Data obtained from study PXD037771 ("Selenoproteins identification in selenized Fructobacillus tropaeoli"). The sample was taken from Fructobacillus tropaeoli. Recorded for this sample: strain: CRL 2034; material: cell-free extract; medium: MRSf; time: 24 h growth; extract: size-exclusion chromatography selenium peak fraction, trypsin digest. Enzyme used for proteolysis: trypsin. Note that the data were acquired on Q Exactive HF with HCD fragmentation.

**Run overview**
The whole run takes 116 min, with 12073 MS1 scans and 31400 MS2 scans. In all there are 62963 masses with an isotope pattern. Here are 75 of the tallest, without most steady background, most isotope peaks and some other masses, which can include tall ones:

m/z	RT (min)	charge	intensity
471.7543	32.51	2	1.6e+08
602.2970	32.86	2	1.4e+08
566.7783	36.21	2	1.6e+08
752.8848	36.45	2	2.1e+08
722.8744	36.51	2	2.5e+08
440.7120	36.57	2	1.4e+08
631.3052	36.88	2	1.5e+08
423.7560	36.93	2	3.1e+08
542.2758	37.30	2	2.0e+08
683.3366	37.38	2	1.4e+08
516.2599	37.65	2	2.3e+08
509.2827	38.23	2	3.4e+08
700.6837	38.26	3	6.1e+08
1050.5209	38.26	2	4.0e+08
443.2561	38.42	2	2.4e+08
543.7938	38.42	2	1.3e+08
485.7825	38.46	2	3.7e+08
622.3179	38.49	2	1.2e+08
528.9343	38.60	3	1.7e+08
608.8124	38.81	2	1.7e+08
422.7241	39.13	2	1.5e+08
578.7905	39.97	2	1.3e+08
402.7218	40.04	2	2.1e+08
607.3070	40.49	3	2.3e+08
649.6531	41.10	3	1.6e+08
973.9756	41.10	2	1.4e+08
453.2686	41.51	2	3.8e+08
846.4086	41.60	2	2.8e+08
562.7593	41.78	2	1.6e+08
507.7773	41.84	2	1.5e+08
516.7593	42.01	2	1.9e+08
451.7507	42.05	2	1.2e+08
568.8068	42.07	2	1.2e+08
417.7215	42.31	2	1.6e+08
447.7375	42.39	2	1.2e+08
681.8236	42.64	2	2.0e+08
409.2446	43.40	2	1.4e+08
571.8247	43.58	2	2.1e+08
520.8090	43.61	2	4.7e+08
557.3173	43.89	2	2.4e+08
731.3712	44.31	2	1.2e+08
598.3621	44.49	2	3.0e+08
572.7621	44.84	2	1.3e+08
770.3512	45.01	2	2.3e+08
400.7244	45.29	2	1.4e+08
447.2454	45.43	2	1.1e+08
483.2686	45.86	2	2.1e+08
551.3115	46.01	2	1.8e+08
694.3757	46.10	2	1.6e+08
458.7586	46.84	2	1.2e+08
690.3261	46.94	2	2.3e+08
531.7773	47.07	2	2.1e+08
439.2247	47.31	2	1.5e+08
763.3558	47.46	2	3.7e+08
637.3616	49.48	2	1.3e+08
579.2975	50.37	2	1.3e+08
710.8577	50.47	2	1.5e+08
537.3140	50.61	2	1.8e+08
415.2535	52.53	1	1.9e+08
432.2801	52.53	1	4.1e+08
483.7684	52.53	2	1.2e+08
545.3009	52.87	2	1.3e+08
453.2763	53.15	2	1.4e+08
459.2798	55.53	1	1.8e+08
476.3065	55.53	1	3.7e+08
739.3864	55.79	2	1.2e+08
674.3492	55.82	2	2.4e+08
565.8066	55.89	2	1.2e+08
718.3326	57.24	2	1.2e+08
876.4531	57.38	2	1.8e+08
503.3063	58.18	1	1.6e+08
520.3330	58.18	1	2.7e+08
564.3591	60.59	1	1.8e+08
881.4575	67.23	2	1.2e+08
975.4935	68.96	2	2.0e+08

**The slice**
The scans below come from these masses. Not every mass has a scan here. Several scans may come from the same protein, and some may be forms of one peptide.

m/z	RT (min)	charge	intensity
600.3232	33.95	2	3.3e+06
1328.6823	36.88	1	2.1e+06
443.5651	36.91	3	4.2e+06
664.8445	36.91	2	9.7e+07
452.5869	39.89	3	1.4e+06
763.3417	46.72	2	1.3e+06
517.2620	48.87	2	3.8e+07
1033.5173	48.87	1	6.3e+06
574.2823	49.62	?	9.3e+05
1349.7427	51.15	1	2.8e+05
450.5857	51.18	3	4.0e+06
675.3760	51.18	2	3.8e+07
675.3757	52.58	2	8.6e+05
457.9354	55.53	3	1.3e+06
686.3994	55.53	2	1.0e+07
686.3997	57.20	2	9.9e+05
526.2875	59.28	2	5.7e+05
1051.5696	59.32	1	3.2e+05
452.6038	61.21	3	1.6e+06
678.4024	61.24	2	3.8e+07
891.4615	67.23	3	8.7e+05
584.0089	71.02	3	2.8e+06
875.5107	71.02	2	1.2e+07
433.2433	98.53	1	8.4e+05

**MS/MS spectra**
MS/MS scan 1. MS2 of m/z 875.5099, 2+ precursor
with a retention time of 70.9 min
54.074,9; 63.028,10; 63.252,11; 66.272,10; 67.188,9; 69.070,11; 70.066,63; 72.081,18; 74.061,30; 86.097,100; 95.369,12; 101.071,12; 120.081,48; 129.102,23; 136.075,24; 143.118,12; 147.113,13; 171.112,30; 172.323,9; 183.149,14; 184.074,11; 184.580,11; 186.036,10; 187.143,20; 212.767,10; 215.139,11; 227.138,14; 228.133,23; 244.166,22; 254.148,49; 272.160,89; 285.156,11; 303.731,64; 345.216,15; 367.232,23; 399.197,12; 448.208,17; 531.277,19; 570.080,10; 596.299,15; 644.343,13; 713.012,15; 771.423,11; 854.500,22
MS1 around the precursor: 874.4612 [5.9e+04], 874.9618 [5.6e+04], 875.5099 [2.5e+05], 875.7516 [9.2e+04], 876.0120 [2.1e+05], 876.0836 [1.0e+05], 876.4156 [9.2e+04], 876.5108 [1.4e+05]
Proposed sequence: GLTLNNGILPILADTPK
Certainty: 90%
Lower-ranked matches: none
Annotated peaks: 70.07 immonium P, 74.06 immonium T, 86.10 immonium L/I, 129.10 y1-H2O, 143.12 a2, 147.11 y1, 171.11 b2, 187.14 int(LT-CO), 215.14 int(LT), 227.14 y2-NH3, 228.13 int(LN), 244.17 y2, 254.15 b3-H2O, 272.16 b3, 285.16 int(NGI), 345.22 y3, 367.23 b4-H2O, 399.20 int(LNNG), 531.28 y5, 596.30 b6-NH3, 854.50 y8

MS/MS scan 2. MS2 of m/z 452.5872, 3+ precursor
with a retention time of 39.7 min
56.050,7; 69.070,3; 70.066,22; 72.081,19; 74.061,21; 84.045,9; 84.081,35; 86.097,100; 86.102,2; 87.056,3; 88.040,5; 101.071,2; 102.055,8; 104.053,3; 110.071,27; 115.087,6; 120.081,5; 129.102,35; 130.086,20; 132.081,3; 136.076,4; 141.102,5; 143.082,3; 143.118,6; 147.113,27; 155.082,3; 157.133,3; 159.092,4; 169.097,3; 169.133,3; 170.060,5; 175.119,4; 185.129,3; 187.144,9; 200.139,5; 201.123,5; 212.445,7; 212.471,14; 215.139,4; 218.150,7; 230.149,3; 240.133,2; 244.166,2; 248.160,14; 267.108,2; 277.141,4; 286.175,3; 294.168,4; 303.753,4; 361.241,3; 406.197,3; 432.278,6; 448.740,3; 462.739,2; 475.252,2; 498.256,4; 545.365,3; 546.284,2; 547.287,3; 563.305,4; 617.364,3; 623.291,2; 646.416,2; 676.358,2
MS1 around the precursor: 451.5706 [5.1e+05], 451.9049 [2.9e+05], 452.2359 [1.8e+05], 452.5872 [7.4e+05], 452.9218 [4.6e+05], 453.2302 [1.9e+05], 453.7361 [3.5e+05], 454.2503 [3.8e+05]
Proposed sequence: HRPTAM[Oxidation]TIALTK
Certainty: 99%
Lower-ranked matches: none
Annotated peaks: 70.07 immonium P, 74.06 y1²⁺, 84.08 immonium K-NH3, 86.10 immonium L/I, 104.05 immonium M, 110.07 immonium H, 129.10 y1-H2O, 130.09 y1-NH3, 147.11 y1, 157.13 int(IA-CO), 185.13 int(IA), 187.14 int(TI-CO), 215.14 int(TI), 230.15 y2-H2O, 248.16 y2, 277.14 b2-NH3, 286.18 int(TIA), 294.17 b2, 361.24 y3, 406.20 b7²⁺, 432.28 y4, 462.74 b8²⁺, 498.26 b9²⁺, 545.37 y5, 546.28 b5-NH3, 563.31 b5, 646.42 y6

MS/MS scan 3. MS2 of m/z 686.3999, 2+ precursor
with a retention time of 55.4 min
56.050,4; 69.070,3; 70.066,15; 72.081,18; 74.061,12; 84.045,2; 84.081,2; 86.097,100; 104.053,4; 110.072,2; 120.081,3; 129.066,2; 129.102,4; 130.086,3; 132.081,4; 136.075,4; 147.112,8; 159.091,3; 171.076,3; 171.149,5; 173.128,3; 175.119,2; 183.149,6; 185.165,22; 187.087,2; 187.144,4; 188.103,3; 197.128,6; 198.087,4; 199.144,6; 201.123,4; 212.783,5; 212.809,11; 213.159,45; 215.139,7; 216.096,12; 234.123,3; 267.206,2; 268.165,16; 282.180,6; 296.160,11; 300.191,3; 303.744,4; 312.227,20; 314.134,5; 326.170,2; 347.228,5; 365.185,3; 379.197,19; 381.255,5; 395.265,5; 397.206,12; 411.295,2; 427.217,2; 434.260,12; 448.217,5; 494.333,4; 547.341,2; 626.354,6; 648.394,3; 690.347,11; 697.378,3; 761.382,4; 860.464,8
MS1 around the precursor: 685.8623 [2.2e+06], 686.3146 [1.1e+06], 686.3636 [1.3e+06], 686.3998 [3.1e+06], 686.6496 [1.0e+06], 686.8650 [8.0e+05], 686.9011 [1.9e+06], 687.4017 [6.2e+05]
Proposed sequence: IVVVTVAPIDM[Oxidation]AK
Certainty: 99%
Lower-ranked matches: none
Annotated peaks: 70.07 immonium P, 72.08 immonium V, 74.06 immonium T, 84.08 immonium K-NH3, 86.10 immonium L/I, 104.05 immonium M, 129.10 y1-H2O, 130.09 y1-NH3, 147.11 y1, 171.15 int(VV-CO), 185.17 a2, 199.14 int(VV), 201.12 y2-NH3, 213.16 b2, 268.17 int(VAP), 282.18 int(API), 300.19 int(VVT), 312.23 b3, 326.17 int(PID), 365.19 y3, 397.21 int(APID), 411.30 b4, 494.33 b5-H2O, 690.35 y6, 761.38 y7

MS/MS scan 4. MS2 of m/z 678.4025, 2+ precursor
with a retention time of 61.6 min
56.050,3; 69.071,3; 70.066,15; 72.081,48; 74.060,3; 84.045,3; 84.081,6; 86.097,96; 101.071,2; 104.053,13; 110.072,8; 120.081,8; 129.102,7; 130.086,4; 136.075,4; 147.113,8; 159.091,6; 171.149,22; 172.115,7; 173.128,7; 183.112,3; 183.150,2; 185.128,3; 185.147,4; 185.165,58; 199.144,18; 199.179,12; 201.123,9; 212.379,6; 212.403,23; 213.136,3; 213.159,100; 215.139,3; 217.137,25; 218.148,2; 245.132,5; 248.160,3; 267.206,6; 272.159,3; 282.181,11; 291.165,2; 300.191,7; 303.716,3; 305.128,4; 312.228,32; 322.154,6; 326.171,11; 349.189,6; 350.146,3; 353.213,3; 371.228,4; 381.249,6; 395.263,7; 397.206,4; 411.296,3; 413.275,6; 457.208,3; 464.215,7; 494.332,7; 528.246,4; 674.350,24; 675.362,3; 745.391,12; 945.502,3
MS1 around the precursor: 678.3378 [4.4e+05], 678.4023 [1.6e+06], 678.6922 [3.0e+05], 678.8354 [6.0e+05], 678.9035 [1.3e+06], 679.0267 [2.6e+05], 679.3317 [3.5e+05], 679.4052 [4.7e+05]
Relative to scan 3, the neutral mass is about 15.99 Da lighter. Recurring here: that scan's b2, b3, b4 and y1. Shifted by that mass: scan 3's y3 to 349.19, y6 to 674.35, y7 to 745.39.
Proposed sequence: IVVVTVAPIDMAK
Certainty: 99%
Lower-ranked matches: none
Annotated peaks: 70.07 immonium P, 72.08 immonium V, 74.06 immonium T, 84.08 immonium K-NH3, 86.10 immonium L/I, 104.05 immonium M, 129.10 y1-H2O, 130.09 y1-NH3, 147.11 y1, 171.15 int(VV-CO), 185.17 a2, 199.14 int(VV), 201.12 y2-NH3, 213.16 b2, 218.15 y2, 272.16 int(TVA), 282.18 int(API), 300.19 int(VVT), 312.23 b3, 326.17 int(PID), 349.19 y3, 371.23 int(VTVA), 381.25 int(VAPI), 397.21 int(APID), 411.30 b4, 457.21 int(PIDM), 464.22 y4, 494.33 b5-H2O, 528.25 int(PIDMA), 674.35 y6, 745.39 y7, 945.50 y9

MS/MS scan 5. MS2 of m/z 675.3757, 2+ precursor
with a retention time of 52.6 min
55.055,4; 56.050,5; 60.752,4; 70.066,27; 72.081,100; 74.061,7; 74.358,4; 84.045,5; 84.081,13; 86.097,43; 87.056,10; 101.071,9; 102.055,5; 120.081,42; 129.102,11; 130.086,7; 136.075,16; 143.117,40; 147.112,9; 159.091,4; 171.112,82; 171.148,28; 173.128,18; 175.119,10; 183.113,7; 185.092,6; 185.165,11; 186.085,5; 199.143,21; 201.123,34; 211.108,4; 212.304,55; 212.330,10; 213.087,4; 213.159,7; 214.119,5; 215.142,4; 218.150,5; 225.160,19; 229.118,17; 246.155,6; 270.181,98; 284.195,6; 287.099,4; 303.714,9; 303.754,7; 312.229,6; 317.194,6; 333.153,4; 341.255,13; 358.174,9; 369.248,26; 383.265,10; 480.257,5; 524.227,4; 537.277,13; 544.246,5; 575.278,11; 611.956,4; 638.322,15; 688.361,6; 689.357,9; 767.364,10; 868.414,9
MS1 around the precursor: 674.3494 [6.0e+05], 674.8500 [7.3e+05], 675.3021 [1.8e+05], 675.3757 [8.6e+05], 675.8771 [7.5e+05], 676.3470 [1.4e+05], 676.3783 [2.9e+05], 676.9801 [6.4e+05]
Proposed sequence: AVVVLTETGYAAR
Certainty: 99%
Lower-ranked matches: none
Annotated peaks: 72.08 immonium V, 74.06 immonium T, 84.05 immonium E-H2O, 86.10 immonium L/I, 102.06 immonium E, 136.08 immonium Y, 143.12 a2, 171.11 b2, 171.15 int(VV-CO), 175.12 y1, 185.17 int(VL-CO), 199.14 int(VV), 213.16 int(VL), 246.16 y2, 270.18 b3, 312.23 int(VVL), 317.19 y3, 341.26 a4, 369.25 b4, 480.26 y4, 537.28 y5, 638.32 y6, 767.36 y7, 868.41 y8

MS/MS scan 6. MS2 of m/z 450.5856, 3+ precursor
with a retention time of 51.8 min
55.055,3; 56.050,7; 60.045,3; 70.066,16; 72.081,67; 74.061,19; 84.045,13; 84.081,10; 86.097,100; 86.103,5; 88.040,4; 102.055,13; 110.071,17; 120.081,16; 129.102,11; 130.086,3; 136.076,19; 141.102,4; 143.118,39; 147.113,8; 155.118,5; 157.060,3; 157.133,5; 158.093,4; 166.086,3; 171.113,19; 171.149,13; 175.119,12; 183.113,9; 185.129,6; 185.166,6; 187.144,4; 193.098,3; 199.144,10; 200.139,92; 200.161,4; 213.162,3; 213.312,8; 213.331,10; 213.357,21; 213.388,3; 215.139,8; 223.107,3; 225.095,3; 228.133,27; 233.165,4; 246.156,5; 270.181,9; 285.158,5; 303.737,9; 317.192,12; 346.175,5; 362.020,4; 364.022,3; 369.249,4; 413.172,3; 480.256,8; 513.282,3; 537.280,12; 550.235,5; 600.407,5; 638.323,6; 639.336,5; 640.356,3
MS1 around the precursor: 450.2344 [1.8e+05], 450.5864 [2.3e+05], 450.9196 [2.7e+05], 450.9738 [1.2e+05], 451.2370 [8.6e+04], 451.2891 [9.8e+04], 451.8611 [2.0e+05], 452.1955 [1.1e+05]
The same neutral mass as scan 5, at another charge. Shared peaks include that scan's b3, b4, y1, y2, y3, y4, y5 and y6.
Proposed sequence: AVVVLTETGYAAR
Certainty: 99%
Lower-ranked matches: none
Annotated peaks: 72.08 immonium V, 74.06 immonium T, 84.05 immonium E-H2O, 86.10 immonium L/I, 102.06 immonium E, 136.08 immonium Y, 143.12 a2, 158.09 y1-NH3, 171.11 b2, 171.15 int(VV-CO), 175.12 y1, 187.14 int(LT-CO), 199.14 int(VV), 215.14 int(LT), 246.16 y2, 270.18 b3, 317.19 y3, 369.25 b4, 480.26 y4, 537.28 y5, 638.32 y6

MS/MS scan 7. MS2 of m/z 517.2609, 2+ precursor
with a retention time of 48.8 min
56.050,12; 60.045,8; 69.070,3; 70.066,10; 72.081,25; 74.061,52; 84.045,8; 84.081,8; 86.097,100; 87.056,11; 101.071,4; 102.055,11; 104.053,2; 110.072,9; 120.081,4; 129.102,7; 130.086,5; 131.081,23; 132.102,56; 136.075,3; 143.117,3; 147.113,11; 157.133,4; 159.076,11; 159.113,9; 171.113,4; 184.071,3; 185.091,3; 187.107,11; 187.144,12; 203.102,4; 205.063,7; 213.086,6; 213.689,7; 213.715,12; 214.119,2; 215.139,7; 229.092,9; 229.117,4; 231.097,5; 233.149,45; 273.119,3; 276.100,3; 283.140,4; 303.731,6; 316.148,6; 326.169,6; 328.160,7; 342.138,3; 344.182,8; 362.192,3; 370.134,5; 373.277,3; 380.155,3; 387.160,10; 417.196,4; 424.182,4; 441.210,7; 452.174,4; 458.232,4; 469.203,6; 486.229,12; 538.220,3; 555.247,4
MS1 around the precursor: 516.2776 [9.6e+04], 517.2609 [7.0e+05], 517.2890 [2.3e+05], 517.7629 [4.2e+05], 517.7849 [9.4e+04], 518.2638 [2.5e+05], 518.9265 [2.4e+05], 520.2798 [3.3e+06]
Proposed sequence: SANNVSVETI
Certainty: 99%
Lower-ranked matches: none
Annotated peaks: 60.05 a1, 72.08 immonium V, 74.06 immonium T, 84.05 immonium E-H2O, 86.10 immonium L/I, 87.06 immonium N, 102.06 immonium E, 131.08 a2, 132.10 y1, 159.08 b2, 159.11 int(VS-CO), 187.11 int(VS), 203.10 int(ET-CO), 213.09 int(ET-H2O), 214.12 int(NV), 215.14 y2-H2O, 229.09 int(NN), 229.12 int(VE), 231.10 int(ET), 233.15 y2, 273.12 b3, 316.15 int(SVE), 328.16 int(NNV), 344.18 y3-H2O, 362.19 y3, 370.13 b4-NH3, 387.16 b4, 417.20 int(SVET), 458.23 a5, 469.20 b5-NH3, 486.23 b5, 555.25 b6-H2O

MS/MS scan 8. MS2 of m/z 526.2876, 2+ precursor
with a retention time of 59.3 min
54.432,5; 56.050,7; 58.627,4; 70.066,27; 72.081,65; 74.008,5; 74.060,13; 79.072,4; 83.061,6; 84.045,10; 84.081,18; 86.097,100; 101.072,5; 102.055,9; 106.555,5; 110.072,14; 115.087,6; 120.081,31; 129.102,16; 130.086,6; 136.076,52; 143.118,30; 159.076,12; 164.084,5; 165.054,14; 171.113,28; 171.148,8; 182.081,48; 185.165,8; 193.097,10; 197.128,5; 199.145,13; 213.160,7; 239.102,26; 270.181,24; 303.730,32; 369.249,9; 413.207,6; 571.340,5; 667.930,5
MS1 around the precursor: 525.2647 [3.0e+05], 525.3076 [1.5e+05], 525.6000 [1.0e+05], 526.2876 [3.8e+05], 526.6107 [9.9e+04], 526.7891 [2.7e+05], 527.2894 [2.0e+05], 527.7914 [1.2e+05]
Against scan 6, the neutral mass is about 298.17 Da lighter. Recurring here: scan 6's b2, b3 and b4. Moved by the same mass: that scan's y4 to 182.08 (y1 here), y5 to 239.10 (y2 here).
Proposed sequence: AVVVLTETGY
Certainty: 99%
Lower-ranked matches: none
Annotated peaks: 72.08 immonium V, 74.06 immonium T, 84.05 immonium E-H2O, 86.10 immonium L/I, 102.06 immonium E, 136.08 immonium Y, 143.12 a2, 159.08 int(TG), 171.11 b2, 171.15 int(VV-CO), 182.08 y1, 185.17 int(VL-CO), 199.15 int(VV), 213.16 int(VL), 239.10 y2, 270.18 b3, 369.25 b4

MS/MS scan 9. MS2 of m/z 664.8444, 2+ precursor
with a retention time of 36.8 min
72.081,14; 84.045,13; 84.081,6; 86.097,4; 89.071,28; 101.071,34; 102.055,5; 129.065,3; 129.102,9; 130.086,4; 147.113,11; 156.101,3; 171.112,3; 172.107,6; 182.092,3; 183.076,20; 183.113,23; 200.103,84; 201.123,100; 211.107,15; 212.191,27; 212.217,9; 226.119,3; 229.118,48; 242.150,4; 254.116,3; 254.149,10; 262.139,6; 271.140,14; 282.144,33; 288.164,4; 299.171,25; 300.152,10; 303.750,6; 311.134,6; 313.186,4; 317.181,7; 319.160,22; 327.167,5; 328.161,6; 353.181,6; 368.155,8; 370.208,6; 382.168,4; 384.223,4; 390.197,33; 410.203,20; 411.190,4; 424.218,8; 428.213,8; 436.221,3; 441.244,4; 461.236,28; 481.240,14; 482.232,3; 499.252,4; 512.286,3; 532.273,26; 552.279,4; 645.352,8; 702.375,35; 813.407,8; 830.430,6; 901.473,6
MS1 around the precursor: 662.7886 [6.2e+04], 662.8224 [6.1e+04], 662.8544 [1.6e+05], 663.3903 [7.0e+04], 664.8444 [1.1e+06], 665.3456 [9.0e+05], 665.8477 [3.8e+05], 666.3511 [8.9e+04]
Proposed sequence: EVAQAQGLAAAGDK
Certainty: 99%
Lower-ranked matches: none
Annotated peaks: 72.08 immonium V, 84.05 immonium E-H2O, 84.08 immonium K-NH3, 86.10 immonium L/I, 101.07 immonium Q, 102.06 a1, 129.07 int(AG), 129.10 y1-H2O, 130.09 y1-NH3, 147.11 y1, 171.11 int(VA), 172.11 int(AQ-CO), 200.10 int(AQ), 201.12 a2, 211.11 b2-H2O, 229.12 b2, 242.15 int(GLA), 262.14 y2, 271.14 int(AQA), 282.14 b3-H2O, 299.17 int(VAQ), 300.15 b3, 313.19 int(GLAA), 319.16 y3, 328.16 int(QAQ), 370.21 int(VAQA), 390.20 y4, 410.20 b4-H2O, 411.19 b4-NH3, 428.21 b4, 461.24 y5, 481.24 b5-H2O, 499.25 b5, 532.27 y6, 645.35 y7, 702.38 y8, 813.41 y9-NH3, 830.43 y9, 901.47 y10

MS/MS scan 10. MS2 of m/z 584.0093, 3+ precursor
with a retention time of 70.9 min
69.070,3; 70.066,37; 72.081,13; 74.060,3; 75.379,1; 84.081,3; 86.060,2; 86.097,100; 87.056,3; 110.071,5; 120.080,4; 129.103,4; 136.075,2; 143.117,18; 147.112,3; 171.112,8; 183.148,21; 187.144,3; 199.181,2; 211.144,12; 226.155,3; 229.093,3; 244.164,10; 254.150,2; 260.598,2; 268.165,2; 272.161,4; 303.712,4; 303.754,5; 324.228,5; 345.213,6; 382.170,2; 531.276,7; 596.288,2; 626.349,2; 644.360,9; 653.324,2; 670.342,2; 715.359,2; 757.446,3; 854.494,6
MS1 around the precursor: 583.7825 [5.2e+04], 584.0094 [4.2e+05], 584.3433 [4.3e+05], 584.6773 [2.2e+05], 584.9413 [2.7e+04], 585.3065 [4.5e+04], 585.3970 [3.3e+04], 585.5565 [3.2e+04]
Same neutral mass as scan 1, in a different charge state and at about the same time. Shared peaks include scan 1's b2, b3, y1, y2, y3, y5 and y8.
Proposed sequence: GLTLNNGILPILADTPK
Certainty: 99%
Lower-ranked matches: none
Annotated peaks: 70.07 immonium P, 74.06 y1²⁺, 84.08 immonium K-NH3, 86.10 immonium L/I, 87.06 immonium N, 129.10 y1-H2O, 143.12 a2, 147.11 y1, 171.11 b2, 183.15 int(LP-CO), 211.14 int(LP), 226.16 y2-H2O, 229.09 int(NN), 244.16 y2, 254.15 b3-H2O, 272.16 b3, 324.23 int(ILP), 345.21 y3, 531.28 y5, 626.35 y6-H2O, 644.36 y6, 653.32 b7-NH3, 670.34 b7, 757.45 y7, 854.49 y8

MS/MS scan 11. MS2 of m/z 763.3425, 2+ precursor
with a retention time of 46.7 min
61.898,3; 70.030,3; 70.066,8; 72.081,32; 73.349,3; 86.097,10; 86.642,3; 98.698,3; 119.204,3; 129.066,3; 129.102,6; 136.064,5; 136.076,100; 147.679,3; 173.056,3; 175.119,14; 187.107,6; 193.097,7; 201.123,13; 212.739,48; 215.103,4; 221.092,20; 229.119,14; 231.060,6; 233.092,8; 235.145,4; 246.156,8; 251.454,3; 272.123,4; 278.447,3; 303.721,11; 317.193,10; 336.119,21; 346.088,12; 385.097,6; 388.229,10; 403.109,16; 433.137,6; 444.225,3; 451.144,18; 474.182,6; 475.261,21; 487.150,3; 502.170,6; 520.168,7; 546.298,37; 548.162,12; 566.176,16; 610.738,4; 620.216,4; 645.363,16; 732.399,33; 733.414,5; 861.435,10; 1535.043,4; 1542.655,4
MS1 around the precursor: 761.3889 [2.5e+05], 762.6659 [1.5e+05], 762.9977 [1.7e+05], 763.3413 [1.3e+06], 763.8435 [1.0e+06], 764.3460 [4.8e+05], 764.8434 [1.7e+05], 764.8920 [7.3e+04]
Proposed sequence: YGDDDVESVASAAAR
Certainty: 99%
Lower-ranked matches: none
Annotated peaks: 72.08 immonium V, 136.08 immonium Y, 173.06 int(GD), 175.12 y1, 187.11 int(SV), 193.10 a2, 201.12 int(VE-CO), 215.10 int(DV), 221.09 b2, 229.12 int(VE), 231.06 int(DD), 246.16 y2, 317.19 y3, 336.12 b3, 346.09 int(DDD), 388.23 y4, 403.11 int(GDDD), 433.14 b4-H2O, 451.14 b4, 475.26 y5, 546.30 y6, 548.16 b5-H2O, 566.18 b5, 645.36 y7, 732.40 y8, 861.44 y9

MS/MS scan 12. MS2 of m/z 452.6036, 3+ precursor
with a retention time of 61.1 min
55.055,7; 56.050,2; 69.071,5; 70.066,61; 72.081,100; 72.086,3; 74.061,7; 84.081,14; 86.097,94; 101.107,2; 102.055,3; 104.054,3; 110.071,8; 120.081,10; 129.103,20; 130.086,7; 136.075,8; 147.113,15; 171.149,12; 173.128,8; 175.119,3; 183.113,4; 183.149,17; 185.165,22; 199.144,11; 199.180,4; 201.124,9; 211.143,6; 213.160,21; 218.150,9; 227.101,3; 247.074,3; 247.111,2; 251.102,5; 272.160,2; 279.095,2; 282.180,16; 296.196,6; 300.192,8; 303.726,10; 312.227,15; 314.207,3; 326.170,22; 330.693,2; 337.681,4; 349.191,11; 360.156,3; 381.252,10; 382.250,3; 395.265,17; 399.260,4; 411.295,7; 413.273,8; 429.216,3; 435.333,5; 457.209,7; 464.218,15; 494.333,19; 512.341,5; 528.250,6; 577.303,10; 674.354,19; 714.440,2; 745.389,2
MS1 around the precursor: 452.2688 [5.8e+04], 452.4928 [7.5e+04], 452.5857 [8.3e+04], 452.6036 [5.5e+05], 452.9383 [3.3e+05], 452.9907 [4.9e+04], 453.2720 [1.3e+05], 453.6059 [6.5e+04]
The same neutral mass as scan 4, at another charge and at about the same time. The peaks in common include that scan's b3, b4, y1, y2, y3, y4, y6 and y7.
Proposed sequence: IVVVTVAPIDMAK
Certainty: 99%
Lower-ranked matches: none
Annotated peaks: 70.07 immonium P, 72.08 immonium V, 74.06 y1²⁺, 84.08 immonium K-NH3, 86.10 immonium L/I, 101.11 immonium K, 104.05 immonium M, 129.10 y1-H2O, 130.09 y1-NH3, 147.11 y1, 171.15 int(VV-CO), 183.15 int(PI-CO), 185.17 a2, 199.14 int(VV), 201.12 y2-NH3, 211.14 int(PI), 213.16 b2, 218.15 y2, 247.07 int(DM), 272.16 int(TVA), 282.18 int(API), 300.19 int(VVT), 312.23 b3, 326.17 int(PID), 337.68 y6²⁺, 349.19 y3, 360.16 int(IDM), 381.25 int(VAPI), 399.26 int(VVVT), 411.30 b4, 457.21 int(PIDM), 464.22 y4, 494.33 b5-H2O, 512.34 b5, 528.25 int(PIDMA), 577.30 y5, 674.35 y6, 745.39 y7

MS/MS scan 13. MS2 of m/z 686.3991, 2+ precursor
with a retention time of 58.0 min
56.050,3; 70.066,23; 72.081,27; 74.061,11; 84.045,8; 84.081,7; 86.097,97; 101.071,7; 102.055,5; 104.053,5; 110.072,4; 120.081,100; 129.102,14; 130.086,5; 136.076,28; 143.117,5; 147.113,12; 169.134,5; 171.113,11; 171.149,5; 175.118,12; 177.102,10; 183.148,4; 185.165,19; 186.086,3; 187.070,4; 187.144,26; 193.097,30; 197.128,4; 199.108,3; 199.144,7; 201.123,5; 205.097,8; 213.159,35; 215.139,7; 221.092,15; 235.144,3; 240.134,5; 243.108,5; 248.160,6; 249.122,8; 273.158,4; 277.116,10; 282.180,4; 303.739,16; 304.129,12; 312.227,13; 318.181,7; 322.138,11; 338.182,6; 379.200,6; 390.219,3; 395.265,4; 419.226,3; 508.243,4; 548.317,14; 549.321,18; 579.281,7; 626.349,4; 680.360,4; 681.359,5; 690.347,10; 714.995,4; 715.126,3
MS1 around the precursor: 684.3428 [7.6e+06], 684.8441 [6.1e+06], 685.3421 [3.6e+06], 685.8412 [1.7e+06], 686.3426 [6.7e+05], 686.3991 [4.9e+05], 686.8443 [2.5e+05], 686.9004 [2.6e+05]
Same precursor as scan 3, but 3 min later. Recurring here: scan 3's b2, b3, y1 and y6.
Proposed sequence: IVVVTVAPIDM[Oxidation]AK
Certainty: 90%
Lower-ranked matches: none
Annotated peaks: 70.07 immonium P, 72.08 immonium V, 74.06 immonium T, 84.08 immonium K-NH3, 86.10 immonium L/I, 104.05 immonium M, 129.10 y1-H2O, 130.09 y1-NH3, 147.11 y1, 185.17 a2, 201.12 y2-NH3, 213.16 b2, 282.18 int(API), 312.23 b3, 626.35 y6-CH4SO, 690.35 y6
Likely interfering peptide: GYTIDQLAEMTK (2+, m/z 685.34): 221.09 b2, 248.16 y2, 322.14 b3, 379.20 y3, 508.24 y4, 579.28 y5

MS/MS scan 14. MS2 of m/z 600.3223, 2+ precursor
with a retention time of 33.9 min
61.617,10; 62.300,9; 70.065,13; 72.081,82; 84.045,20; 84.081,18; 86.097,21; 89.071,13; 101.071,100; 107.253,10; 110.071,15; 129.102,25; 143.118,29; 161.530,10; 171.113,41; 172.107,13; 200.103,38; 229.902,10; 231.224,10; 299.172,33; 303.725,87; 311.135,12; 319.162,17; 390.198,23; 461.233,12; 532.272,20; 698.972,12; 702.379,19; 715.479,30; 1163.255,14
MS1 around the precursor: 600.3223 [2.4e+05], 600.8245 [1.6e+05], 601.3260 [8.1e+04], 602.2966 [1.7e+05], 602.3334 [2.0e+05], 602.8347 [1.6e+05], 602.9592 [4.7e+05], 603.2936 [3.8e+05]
Against scan 9, the neutral mass is about 129.04 Da lighter. Shared peaks include that scan's y3, y4, y5, y6 and y8. Moved by the same mass: that scan's b3 to 171.11 (b2 here), b4 to 299.17 (b3 here).
Proposed sequence: VAQAQGLAAAGDK
Certainty: 99%
Lower-ranked matches: none
Annotated peaks: 72.08 immonium V, 84.05 immonium Q-NH3, 84.08 immonium K-NH3, 86.10 immonium L/I, 101.07 immonium Q, 129.10 y1-H2O, 143.12 a2, 171.11 b2, 200.10 int(AAG), 299.17 b3, 319.16 y3, 390.20 y4, 461.23 y5, 532.27 y6, 702.38 y8

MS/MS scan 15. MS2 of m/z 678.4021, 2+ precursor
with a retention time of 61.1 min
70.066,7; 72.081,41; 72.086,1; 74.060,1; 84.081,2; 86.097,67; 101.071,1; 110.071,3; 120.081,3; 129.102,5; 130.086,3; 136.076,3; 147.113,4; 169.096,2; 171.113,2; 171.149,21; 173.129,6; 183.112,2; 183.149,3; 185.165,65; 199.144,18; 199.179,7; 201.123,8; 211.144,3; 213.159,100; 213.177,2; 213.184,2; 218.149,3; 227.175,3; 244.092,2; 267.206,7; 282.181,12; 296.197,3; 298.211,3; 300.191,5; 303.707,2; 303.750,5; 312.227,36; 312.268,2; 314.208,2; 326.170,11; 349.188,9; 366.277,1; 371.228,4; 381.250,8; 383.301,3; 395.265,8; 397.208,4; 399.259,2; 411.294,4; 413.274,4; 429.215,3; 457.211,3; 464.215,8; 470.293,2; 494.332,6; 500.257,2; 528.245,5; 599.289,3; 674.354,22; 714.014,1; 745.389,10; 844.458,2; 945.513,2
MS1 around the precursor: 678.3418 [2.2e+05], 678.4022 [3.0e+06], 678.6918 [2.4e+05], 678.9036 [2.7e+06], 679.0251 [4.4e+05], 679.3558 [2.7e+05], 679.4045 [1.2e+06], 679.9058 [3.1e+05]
Same neutral mass as scan 12, in a different charge state and at about the same time. Shared peaks include scan 12's b3, b4, y1, y2, y3, y4, y6 and y7.
Proposed sequence: IVVVTVAPIDMAK
Certainty: 99%
Lower-ranked matches: none
Annotated peaks: 70.07 immonium P, 72.08 immonium V, 74.06 immonium T, 84.08 immonium K-NH3, 86.10 immonium L/I, 129.10 y1-H2O, 130.09 y1-NH3, 147.11 y1, 169.10 int(AP), 171.11 int(VA), 171.15 int(VV-CO), 183.15 int(PI-CO), 185.17 a2, 199.14 int(VV), 201.12 y2-NH3, 211.14 int(PI), 213.16 b2, 218.15 y2, 282.18 int(API), 298.21 int(VVV), 300.19 int(VVT), 312.23 b3, 326.17 int(PID), 349.19 y3, 371.23 int(VTVA), 381.25 int(VAPI), 383.30 a4, 397.21 int(APID), 399.26 int(VVVT), 411.29 b4, 457.21 int(PIDM), 464.22 y4, 494.33 b5-H2O, 528.25 int(PIDMA), 674.35 y6, 745.39 y7, 844.46 y8, 945.51 y9

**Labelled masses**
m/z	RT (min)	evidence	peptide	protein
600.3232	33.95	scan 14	VAQAQGLAAAGDK	Pyruvate kinase (A0A3F3GXP2)
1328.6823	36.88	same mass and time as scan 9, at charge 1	EVAQAQGLAAAGDK	Pyruvate kinase (A0A3F3GXP2)
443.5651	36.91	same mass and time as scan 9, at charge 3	EVAQAQGLAAAGDK	Pyruvate kinase (A0A3F3GXP2)
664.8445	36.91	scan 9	EVAQAQGLAAAGDK	Pyruvate kinase (A0A3F3GXP2)
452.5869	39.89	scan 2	HRPTAM[Oxidation]TIALTK	Pyruvate kinase (A0A3F3GXP2)
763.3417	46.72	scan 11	YGDDDVESVASAAAR	Pyruvate kinase (A0A3F3GXP2)
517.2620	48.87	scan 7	SANNVSVETI	Pyruvate kinase (A0A3F3GXP2)
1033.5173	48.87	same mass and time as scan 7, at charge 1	SANNVSVETI	Pyruvate kinase (A0A3F3GXP2)
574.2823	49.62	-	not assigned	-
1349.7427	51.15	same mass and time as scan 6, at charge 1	AVVVLTETGYAAR	Pyruvate kinase (A0A3F3GXP2)
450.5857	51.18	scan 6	AVVVLTETGYAAR	Pyruvate kinase (A0A3F3GXP2)
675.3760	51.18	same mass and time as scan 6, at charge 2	AVVVLTETGYAAR	Pyruvate kinase (A0A3F3GXP2)
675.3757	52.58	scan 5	AVVVLTETGYAAR	Pyruvate kinase (A0A3F3GXP2)
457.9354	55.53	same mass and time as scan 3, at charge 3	IVVVTVAPIDM[Oxidation]AK	Pyruvate kinase (A0A3F3GXP2)
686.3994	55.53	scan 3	IVVVTVAPIDM[Oxidation]AK	Pyruvate kinase (A0A3F3GXP2)
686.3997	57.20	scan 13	IVVVTVAPIDM[Oxidation]AK	Pyruvate kinase (A0A3F3GXP2)
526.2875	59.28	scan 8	AVVVLTETGY	Pyruvate kinase (A0A3F3GXP2)
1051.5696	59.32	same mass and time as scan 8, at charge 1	AVVVLTETGY	Pyruvate kinase (A0A3F3GXP2)
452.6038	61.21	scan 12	IVVVTVAPIDMAK	Pyruvate kinase (A0A3F3GXP2)
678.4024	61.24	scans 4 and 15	IVVVTVAPIDMAK	Pyruvate kinase (A0A3F3GXP2)
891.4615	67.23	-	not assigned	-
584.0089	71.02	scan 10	GLTLNNGILPILADTPK	Pyruvate kinase (A0A3F3GXP2)
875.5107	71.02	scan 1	GLTLNNGILPILADTPK	Pyruvate kinase (A0A3F3GXP2)
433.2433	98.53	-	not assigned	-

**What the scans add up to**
- Scans 1, 2, 3, 4, 5, 6, 7, 8, 9, 10, 11, 12, 13, 14 and 15: 9 peptides of Pyruvate kinase (FTRO_0020520, A0A3F3GXP2). These scans cover residues 351-365, 374-386, 391-402, 409-425 and 436-472 of its 472 residues.